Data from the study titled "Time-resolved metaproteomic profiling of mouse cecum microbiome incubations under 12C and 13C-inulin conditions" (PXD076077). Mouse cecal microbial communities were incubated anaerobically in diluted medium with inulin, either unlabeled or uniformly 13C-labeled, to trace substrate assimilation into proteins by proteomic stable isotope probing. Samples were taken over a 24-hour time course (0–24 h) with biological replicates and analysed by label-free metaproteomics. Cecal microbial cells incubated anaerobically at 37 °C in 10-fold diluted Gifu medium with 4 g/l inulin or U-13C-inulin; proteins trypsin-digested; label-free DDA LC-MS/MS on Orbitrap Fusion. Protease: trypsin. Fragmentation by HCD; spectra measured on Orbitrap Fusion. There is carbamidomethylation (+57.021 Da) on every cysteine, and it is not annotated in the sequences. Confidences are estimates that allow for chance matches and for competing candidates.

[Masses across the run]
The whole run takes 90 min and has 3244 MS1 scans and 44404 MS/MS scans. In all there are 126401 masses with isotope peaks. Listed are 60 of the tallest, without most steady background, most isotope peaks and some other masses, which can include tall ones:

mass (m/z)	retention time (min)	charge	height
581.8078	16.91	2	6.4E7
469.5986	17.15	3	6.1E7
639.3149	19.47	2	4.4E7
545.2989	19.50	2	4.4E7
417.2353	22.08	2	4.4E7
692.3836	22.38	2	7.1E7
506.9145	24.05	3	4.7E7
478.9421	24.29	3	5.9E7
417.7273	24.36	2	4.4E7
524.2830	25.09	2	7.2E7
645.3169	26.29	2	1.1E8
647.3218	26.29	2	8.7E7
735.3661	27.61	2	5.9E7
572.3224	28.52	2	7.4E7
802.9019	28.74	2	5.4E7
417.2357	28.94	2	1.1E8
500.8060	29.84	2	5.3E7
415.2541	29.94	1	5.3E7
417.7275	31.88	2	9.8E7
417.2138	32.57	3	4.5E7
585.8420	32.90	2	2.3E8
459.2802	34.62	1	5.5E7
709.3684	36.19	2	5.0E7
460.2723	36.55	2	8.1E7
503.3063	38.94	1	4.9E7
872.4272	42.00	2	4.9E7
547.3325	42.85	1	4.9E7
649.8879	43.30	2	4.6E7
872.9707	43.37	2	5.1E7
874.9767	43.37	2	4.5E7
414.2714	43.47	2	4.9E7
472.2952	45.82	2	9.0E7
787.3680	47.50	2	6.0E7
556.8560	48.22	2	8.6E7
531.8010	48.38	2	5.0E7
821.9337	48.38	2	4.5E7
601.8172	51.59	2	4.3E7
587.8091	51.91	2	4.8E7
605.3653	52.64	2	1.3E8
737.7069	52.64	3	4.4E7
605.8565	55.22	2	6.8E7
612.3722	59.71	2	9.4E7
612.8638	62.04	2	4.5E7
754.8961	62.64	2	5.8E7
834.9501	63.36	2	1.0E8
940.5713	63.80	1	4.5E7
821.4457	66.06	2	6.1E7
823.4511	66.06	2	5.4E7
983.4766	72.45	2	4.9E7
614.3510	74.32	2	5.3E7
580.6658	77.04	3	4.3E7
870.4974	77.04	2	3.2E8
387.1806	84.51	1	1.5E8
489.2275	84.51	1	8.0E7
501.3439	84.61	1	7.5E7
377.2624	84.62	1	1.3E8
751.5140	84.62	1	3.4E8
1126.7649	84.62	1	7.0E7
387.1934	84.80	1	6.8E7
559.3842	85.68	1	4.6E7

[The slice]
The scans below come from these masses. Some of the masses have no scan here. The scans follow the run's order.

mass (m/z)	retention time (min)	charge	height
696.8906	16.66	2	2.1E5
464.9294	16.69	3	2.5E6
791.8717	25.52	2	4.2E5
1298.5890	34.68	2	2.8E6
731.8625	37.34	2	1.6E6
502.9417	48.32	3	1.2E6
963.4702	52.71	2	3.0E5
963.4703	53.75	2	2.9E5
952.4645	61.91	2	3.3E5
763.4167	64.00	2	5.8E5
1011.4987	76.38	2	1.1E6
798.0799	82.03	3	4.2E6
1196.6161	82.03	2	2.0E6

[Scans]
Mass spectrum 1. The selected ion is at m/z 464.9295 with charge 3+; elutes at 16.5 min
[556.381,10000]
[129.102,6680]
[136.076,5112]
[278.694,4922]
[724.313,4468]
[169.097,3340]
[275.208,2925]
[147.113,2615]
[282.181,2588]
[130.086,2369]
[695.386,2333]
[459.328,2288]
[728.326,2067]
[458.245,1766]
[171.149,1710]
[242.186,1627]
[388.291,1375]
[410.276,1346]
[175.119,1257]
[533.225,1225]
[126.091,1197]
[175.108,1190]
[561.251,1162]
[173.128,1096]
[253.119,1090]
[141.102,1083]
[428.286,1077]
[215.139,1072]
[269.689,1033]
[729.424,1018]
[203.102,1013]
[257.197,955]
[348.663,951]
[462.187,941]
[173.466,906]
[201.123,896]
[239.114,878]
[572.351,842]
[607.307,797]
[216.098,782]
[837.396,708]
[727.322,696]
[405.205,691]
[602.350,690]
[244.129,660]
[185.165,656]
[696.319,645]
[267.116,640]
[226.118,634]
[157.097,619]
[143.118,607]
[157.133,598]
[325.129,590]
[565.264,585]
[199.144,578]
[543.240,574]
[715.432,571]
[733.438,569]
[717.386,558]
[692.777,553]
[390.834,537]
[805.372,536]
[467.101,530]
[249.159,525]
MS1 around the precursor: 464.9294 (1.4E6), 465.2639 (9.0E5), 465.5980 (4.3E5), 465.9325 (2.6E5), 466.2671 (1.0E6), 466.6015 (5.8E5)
Peak identities: 147.113 -> y1, 275.208 -> y2, 388.291 -> y3, 459.328 -> y4, 556.381 -> y5, 278.694 -> y5 2+, 203.102 -> b2, 561.251 -> b5, 724.313 -> b6, 837.396 -> b7, 129.102 -> y1-H2O, 130.086 -> y1-NH3, 257.197 -> y2-H2O, 543.240 -> b5-H2O, 175.108 -> a2, 696.319 -> a6, 141.102 -> internal PA-CO, 169.097 -> internal PA, 242.186 -> internal IK, 244.129 -> internal DK, 282.181 -> internal LPA, 410.276 -> internal PAIK, 136.076 -> imm Y
Match: TTDKDYLPAIKK
Confidence in the match: 99%
Runners-up: nothing close

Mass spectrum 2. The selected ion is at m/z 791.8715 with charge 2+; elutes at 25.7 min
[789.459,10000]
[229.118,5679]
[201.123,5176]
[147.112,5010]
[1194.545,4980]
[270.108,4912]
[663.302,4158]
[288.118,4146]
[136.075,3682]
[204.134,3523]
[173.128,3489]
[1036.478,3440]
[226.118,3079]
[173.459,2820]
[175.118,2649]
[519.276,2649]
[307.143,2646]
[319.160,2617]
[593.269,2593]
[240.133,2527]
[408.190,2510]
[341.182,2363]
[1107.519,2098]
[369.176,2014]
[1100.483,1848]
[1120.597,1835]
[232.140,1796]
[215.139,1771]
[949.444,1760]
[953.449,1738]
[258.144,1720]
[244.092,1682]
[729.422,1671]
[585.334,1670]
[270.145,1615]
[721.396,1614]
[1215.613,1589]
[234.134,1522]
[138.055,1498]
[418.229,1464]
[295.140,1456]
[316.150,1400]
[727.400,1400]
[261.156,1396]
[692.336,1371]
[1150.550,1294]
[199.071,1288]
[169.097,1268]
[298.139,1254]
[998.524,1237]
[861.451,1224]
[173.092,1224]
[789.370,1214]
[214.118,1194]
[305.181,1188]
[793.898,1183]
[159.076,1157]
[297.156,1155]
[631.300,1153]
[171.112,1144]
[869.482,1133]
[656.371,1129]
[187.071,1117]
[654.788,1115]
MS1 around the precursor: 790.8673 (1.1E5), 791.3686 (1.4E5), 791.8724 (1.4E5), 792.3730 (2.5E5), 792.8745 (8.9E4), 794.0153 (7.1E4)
Peak identities: -
Match: unidentified

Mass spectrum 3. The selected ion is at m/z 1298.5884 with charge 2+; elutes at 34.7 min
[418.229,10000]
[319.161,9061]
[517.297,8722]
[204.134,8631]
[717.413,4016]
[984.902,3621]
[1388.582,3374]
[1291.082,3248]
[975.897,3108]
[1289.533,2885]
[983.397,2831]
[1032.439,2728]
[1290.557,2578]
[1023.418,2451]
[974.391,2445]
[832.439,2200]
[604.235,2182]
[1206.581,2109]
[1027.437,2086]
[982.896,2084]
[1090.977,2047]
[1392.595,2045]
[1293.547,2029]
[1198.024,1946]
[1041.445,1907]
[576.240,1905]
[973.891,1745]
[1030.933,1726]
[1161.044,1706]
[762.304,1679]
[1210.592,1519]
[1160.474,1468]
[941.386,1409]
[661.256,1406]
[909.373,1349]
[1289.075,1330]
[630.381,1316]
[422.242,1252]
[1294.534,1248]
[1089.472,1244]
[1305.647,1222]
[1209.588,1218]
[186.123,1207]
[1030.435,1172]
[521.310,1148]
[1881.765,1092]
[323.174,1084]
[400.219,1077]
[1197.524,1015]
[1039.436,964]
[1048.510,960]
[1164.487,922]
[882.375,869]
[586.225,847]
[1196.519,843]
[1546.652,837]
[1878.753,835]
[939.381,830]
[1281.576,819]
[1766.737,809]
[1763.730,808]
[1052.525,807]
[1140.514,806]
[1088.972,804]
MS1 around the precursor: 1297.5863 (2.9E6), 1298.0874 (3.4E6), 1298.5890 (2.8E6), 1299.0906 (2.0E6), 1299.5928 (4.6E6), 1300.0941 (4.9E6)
Peak identities: 204.134 -> y2, 319.161 -> y3, 418.229 -> y4, 517.297 -> y5, 630.381 -> y6, 717.413 -> y7, 832.439 -> y8, 1048.510 -> y10, 1206.581 -> y12, 1305.647 -> y13, 604.235 -> b5, 661.256 -> b6, 762.304 -> b7, 909.373 -> b8, 1023.418 -> b9, 1160.474 -> b10, 1388.582 -> b12, 1546.652 -> b14, 939.381 -> b17 2+, 982.896 -> b18 2+, 1039.436 -> b19 2+, 1088.972 -> b20 2+, 186.123 -> y2-H2O, 400.219 -> y4-H2O, 586.225 -> b5-H2O, 973.891 -> b18-H2O 2+, 974.391 -> b18-NH3 2+, 1030.435 -> b19-H2O 2+, 1030.933 -> b19-NH3 2+, 576.240 -> a5, 1289.075 -> parent-NH3 2+, 983.397 -> b18 2+ M+1, 1089.472 -> b20 2+ M+1
Match: YDSTHGTFNHEVSATDDSIVVDGK picked at isotope +2
Confidence in the match: 99%
Runners-up: nothing close

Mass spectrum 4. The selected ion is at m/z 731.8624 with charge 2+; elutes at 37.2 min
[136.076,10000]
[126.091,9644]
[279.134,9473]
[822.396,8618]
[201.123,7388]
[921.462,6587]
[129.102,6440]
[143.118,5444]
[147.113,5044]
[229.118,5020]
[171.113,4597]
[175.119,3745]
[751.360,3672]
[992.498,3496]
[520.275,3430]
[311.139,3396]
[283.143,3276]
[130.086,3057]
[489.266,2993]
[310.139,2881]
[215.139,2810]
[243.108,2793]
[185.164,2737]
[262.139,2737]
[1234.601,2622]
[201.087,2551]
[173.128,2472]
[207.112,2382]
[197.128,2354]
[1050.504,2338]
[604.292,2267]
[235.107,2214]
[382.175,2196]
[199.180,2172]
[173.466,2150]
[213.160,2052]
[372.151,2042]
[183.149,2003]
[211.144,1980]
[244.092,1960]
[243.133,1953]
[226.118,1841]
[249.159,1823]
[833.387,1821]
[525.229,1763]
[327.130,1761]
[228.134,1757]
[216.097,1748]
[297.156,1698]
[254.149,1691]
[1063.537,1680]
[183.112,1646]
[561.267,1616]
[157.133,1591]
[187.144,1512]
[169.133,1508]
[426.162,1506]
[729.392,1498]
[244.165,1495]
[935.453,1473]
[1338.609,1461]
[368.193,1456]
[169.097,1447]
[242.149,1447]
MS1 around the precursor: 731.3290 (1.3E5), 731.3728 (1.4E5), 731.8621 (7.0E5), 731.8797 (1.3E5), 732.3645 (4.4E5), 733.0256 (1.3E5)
Peak identities: 147.113 -> y1, 262.139 -> y2, 489.266 -> y4, 604.292 -> y5, 751.360 -> y6, 822.396 -> y7, 921.462 -> y8, 1050.504 -> y9, 171.113 -> b2, 228.134 -> b3, 129.102 -> y1-H2O, 130.086 -> y1-NH3, 525.229 -> b6-NH3, 143.118 -> a2, 243.108 -> internal AGN, 372.151 -> internal GNAE
Match: VAGNAEVAFDNIDK
Confidence in the match: 99%
Runners-up: nothing close

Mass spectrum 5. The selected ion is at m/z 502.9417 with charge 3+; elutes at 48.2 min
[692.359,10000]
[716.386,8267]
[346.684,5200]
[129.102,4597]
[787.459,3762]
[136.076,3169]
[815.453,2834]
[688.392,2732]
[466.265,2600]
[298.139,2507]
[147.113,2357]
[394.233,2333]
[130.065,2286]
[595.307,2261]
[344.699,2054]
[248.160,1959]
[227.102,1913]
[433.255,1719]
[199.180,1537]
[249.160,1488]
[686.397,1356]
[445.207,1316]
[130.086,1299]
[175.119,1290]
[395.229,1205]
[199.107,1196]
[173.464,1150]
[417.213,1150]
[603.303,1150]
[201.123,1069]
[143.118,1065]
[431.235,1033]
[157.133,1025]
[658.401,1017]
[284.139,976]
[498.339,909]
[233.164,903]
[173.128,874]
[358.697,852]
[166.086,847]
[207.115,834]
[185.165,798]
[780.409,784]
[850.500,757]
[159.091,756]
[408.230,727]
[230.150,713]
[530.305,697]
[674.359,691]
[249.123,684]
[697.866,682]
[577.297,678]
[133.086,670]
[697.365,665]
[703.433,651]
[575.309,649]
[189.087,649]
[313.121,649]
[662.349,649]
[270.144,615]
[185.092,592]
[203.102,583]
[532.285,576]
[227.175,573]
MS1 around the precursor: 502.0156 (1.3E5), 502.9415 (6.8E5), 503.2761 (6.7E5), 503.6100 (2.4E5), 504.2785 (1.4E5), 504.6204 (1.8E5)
Peak identities: 147.113 -> y1, 248.160 -> y2, 395.229 -> y3, 466.265 -> y4, 595.307 -> y5, 692.359 -> y6, 346.684 -> y6 2+, 697.365 -> y11 2+, 433.255 -> b3, 530.305 -> b4, 716.386 -> b5, 358.697 -> b5 2+, 815.453 -> b6, 408.230 -> b6 2+, 129.102 -> y1-H2O, 130.086 -> y1-NH3, 230.150 -> y2-H2O, 577.297 -> y5-H2O, 249.160 -> a2, 688.392 -> a5, 787.459 -> a6, 199.107 -> internal PE-CO, 227.102 -> internal PE, 249.123 -> internal FT, 284.139 -> internal PW, 298.139 -> internal PEA, 445.207 -> internal PEAF, 603.303 -> internal YRPW, 136.076 -> imm Y, 159.091 -> imm W, 697.866 -> y11 2+ M+1
Match: LYRPWVPEAFTK
Confidence in the match: 99%
Runners-up: nothing close

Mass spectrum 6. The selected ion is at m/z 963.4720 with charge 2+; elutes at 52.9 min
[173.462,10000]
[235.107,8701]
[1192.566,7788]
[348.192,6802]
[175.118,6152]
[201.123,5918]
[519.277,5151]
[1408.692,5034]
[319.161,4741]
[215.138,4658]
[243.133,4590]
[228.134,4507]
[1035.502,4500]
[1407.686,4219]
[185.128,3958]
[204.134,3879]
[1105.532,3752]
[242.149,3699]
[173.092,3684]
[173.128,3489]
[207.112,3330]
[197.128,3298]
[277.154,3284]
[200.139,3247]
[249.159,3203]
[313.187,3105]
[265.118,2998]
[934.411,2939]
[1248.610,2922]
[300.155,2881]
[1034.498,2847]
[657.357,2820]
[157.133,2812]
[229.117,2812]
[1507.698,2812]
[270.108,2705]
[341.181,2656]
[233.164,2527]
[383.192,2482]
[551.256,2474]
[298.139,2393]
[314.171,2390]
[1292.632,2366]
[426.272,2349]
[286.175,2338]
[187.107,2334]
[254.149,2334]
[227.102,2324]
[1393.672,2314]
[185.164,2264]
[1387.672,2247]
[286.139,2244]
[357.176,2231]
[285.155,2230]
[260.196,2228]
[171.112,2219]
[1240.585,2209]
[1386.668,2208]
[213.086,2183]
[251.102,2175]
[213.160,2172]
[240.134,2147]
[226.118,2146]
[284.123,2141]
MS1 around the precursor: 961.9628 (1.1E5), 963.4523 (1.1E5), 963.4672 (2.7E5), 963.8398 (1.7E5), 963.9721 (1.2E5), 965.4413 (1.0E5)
Peak identities: -
Match: unknown

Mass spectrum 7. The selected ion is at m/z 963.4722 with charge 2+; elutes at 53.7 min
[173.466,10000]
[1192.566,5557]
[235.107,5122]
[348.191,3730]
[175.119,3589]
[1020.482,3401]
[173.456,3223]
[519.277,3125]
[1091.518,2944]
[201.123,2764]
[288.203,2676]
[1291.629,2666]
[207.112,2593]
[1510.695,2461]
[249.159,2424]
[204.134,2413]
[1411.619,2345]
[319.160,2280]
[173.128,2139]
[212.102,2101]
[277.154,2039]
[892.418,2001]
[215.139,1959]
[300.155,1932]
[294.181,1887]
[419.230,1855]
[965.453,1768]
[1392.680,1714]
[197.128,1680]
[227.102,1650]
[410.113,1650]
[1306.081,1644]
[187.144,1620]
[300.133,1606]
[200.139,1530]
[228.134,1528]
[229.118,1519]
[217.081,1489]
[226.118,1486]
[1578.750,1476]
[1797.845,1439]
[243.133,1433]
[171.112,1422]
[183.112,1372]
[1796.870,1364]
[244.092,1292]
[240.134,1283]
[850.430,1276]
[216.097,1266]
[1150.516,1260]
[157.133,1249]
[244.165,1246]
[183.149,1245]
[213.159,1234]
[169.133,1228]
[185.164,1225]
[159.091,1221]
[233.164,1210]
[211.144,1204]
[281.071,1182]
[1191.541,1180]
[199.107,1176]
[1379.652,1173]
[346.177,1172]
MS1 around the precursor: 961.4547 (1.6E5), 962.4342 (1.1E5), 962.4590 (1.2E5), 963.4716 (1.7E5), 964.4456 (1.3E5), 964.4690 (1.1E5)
Peak identities: -
Match: no reliable match

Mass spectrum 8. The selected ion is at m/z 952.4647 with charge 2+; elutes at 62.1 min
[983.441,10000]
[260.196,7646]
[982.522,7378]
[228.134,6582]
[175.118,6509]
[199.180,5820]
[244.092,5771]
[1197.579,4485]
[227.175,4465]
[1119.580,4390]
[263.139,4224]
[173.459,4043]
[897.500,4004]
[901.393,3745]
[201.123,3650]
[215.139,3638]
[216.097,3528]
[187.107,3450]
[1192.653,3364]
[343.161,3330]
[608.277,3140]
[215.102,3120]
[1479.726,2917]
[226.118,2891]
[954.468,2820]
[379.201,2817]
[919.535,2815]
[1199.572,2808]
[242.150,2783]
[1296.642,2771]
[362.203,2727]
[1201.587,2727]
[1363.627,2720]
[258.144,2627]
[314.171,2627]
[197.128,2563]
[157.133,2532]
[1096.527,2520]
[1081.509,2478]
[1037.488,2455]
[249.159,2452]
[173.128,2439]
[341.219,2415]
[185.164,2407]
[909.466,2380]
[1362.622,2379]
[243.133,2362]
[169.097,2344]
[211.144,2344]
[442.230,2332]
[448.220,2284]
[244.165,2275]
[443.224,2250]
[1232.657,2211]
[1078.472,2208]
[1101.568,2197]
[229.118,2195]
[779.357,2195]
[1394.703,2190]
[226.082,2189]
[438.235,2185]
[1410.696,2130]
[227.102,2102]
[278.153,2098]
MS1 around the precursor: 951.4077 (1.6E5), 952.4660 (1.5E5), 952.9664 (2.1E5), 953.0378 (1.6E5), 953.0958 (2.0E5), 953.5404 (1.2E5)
Peak identities: 278.153 -> y2, 379.201 -> y3, 983.441 -> y8, 1096.527 -> y9, 1197.579 -> y10, 1296.642 -> y11, 244.092 -> b2, 343.161 -> b3, 608.277 -> b5, 1410.696 -> b12, 226.082 -> b2-H2O, 216.097 -> a2
Match: ENVQHVTLDNLFDTMK
Confidence in the match: 99%
Runners-up: nothing close

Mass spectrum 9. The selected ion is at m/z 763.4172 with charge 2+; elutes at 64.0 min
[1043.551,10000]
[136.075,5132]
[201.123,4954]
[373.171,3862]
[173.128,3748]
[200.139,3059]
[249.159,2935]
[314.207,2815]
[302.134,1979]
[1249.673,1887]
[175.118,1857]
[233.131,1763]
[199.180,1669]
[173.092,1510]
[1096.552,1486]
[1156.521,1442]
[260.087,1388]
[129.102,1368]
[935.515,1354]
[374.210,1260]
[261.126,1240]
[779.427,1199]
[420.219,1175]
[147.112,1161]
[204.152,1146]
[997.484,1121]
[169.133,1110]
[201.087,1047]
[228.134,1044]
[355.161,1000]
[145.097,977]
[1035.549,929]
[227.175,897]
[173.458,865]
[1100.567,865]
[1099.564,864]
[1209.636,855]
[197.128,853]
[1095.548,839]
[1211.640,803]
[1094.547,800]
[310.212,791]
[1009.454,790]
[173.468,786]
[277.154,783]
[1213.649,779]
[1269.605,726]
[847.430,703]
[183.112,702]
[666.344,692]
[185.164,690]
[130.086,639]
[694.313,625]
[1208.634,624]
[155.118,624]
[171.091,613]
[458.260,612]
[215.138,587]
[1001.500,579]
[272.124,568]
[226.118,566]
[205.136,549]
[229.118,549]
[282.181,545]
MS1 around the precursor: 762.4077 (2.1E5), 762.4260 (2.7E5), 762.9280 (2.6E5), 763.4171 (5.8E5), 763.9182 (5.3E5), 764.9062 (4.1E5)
Peak identities: 147.112 -> y1, 666.344 -> y6, 779.427 -> y7, 935.515 -> y9, 1249.673 -> y13, 277.154 -> b2, 129.102 -> y1-H2O, 130.086 -> y1-NH3, 249.159 -> a2, 136.075 -> imm Y
Match: IYSGGLGVLAGDYIK
Confidence in the match: 30%
Runners-up: IYSGGLGVLAGDYLK [30%]; LYSGGLGVLAGDYLK [30%]
Mass alone cannot separate the I and L versions.

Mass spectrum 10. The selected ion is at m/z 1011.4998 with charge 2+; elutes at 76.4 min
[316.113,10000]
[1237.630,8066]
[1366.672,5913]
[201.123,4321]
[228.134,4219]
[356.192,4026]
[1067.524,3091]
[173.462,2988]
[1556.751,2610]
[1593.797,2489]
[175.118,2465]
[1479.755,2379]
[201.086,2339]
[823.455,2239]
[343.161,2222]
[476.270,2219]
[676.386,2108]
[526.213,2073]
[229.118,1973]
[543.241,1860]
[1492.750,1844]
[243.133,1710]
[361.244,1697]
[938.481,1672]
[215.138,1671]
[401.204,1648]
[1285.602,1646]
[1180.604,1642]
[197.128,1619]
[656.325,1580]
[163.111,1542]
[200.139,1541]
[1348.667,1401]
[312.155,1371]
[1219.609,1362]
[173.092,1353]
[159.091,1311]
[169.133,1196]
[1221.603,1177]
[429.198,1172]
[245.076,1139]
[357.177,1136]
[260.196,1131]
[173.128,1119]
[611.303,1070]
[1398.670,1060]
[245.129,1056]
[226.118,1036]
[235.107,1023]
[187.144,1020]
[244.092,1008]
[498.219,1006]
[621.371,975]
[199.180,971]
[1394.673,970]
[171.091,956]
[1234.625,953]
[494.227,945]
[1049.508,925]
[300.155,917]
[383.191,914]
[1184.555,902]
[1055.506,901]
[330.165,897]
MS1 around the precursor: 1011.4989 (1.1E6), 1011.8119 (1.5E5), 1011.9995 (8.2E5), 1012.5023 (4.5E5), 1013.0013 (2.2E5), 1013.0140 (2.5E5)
Peak identities: 260.196 -> y2, 361.244 -> y3, 476.270 -> y4, 676.386 -> y6, 823.455 -> y7, 938.481 -> y8, 1067.524 -> y9, 1180.604 -> y10, 1237.630 -> y11, 1366.672 -> y12, 1479.755 -> y13, 1593.797 -> y14, 201.086 -> b2, 316.113 -> b3, 429.198 -> b4, 543.241 -> b5, 656.325 -> b6, 1049.508 -> y9-H2O, 1219.609 -> y11-H2O, 1348.667 -> y12-H2O, 526.213 -> b5-NH3, 173.092 -> a2, 401.204 -> a4, 173.128 -> internal SI-CO, 187.144 -> internal TL-CO, 197.128 -> internal TL-H2O, 200.139 -> internal IN-CO, 201.123 -> internal SI, 215.138 -> internal TL, 228.134 -> internal IN, 229.118 -> internal DI, 235.107 -> internal FS, 243.133 -> internal LE, 245.076 -> internal ED, 300.155 -> internal LEG, 312.155 -> internal IDT-H2O, 330.165 -> internal IDT, 343.161 -> internal DIN, 357.177 -> internal NLE
Match: AEDINLEGLEDFSIDTLK
Confidence in the match: 99%
Runners-up: nothing close

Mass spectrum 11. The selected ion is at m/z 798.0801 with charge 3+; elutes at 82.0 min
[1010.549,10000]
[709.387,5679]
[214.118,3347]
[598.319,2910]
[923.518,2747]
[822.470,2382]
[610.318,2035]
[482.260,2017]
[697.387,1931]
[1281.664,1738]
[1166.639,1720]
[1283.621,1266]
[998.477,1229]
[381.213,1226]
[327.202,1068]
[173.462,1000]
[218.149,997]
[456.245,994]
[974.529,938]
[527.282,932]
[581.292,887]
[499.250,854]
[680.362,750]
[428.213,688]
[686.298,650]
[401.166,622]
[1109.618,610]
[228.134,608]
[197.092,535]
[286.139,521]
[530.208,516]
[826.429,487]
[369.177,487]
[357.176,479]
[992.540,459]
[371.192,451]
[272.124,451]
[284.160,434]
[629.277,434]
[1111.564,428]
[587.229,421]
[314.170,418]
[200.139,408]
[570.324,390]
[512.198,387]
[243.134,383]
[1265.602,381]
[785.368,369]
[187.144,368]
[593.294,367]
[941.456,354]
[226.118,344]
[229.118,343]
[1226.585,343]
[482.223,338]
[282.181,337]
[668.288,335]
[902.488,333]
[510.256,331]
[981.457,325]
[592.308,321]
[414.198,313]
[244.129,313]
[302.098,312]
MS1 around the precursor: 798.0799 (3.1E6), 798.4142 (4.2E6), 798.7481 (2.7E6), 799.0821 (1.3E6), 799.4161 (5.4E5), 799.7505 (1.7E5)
Peak identities: 218.149 -> y2, 381.213 -> y3, 482.260 -> y4, 610.318 -> y5, 709.387 -> y6, 822.470 -> y7, 923.518 -> y8, 1010.549 -> y9, 1109.618 -> y10, 1166.639 -> y11, 1281.664 -> y12, 214.118 -> b2, 327.202 -> b3, 456.245 -> b4, 527.282 -> b5, 598.319 -> b6, 697.387 -> b7, 826.429 -> b8, 941.456 -> b9, 998.477 -> b10, 1111.564 -> b11, 1226.585 -> b12, 200.139 -> y2-H2O, 592.308 -> y5-H2O, 593.294 -> y5-NH3, 992.540 -> y9-H2O, 197.092 -> b2-NH3, 510.256 -> b5-NH3, 581.292 -> b6-NH3, 680.362 -> b7-NH3, 981.457 -> b10-NH3, 1265.602 -> b13-H2O, 570.324 -> a6, 226.118 -> internal GVS-H2O, 228.134 -> internal NI, 229.118 -> internal VE, 243.134 -> internal IE, 244.129 -> internal GVS, 272.124 -> internal EAA, 286.139 -> internal DGL, 302.098 -> internal EDG, 314.170 -> internal IEA, 357.176 -> internal NIE, 371.192 -> internal EAAV, 401.166 -> internal VEDG, 428.213 -> internal NIEA
Match: VNIEAAVEDGLDGVSTIVQTYAK
Confidence in the match: 99%
Runners-up: nothing close

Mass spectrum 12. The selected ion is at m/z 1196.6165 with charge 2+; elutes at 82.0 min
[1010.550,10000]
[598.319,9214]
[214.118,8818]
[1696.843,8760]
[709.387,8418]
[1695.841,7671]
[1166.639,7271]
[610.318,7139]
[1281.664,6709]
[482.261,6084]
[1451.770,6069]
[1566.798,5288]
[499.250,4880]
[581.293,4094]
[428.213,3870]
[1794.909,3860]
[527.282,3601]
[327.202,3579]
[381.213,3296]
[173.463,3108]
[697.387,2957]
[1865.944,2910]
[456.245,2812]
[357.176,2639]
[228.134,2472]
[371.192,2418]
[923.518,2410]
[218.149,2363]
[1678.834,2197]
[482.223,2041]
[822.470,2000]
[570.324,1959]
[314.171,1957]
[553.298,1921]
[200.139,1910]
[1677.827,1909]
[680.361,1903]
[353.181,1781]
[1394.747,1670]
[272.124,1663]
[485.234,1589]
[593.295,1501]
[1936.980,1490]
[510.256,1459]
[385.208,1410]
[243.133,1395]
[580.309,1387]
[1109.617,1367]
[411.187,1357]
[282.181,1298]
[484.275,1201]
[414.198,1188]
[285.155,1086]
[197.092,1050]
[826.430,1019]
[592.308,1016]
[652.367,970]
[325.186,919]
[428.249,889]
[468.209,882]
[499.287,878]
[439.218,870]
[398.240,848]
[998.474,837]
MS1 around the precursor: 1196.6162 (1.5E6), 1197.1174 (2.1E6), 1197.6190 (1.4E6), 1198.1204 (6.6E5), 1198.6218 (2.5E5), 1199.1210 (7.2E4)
The same neutral mass as scan 11, in a different charge state and at about the same time. The peaks in common include scan 11's y5, y6, y7, y8, y9, y10, y11 and y12.
Peak identities: 218.149 -> y2, 381.213 -> y3, 482.261 -> y4, 610.318 -> y5, 709.387 -> y6, 822.470 -> y7, 923.518 -> y8, 1010.550 -> y9, 1109.617 -> y10, 1166.639 -> y11, 1281.664 -> y12, 1394.747 -> y13, 1451.770 -> y14, 1566.798 -> y15, 1695.841 -> y16, 1794.909 -> y17, 1865.944 -> y18, 1936.980 -> y19, 214.118 -> b2, 327.202 -> b3, 456.245 -> b4, 527.282 -> b5, 598.319 -> b6, 697.387 -> b7, 826.430 -> b8, 998.474 -> b10, 200.139 -> y2-H2O, 592.308 -> y5-H2O, 593.295 -> y5-NH3, 1677.827 -> y16-H2O, 197.092 -> b2-NH3, 439.218 -> b4-NH3, 510.256 -> b5-NH3, 580.309 -> b6-H2O, 581.293 -> b6-NH3, 680.361 -> b7-NH3, 428.249 -> a4, 499.287 -> a5, 570.324 -> a6, 228.134 -> internal NI, 243.133 -> internal IE, 272.124 -> internal EAA, 314.171 -> internal IEA, 357.176 -> internal NIE, 371.192 -> internal EAAV, 385.208 -> internal IEAA, 428.213 -> internal NIEA, 1678.834 -> y16-H2O M+1, 1696.843 -> y16 M+1
Match: VNIEAAVEDGLDGVSTIVQTYAK
Confidence in the match: 98%
Runners-up: nothing close

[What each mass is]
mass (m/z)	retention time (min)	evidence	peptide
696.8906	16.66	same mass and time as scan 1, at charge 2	TTDKDYLPAIKK
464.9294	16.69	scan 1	TTDKDYLPAIKK
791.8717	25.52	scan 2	no label
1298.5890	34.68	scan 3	YDSTHGTFNHEVSATDDSIVVDGK picked at isotope +2
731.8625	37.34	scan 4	VAGNAEVAFDNIDK
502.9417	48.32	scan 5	LYRPWVPEAFTK
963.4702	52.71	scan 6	no label
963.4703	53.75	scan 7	no label
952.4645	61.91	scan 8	ENVQHVTLDNLFDTMK
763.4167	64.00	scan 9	IYSGGLGVLAGDYIK (I or L uncertain)
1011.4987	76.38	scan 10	AEDINLEGLEDFSIDTLK
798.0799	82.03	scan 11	VNIEAAVEDGLDGVSTIVQTYAK
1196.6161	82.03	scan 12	VNIEAAVEDGLDGVSTIVQTYAK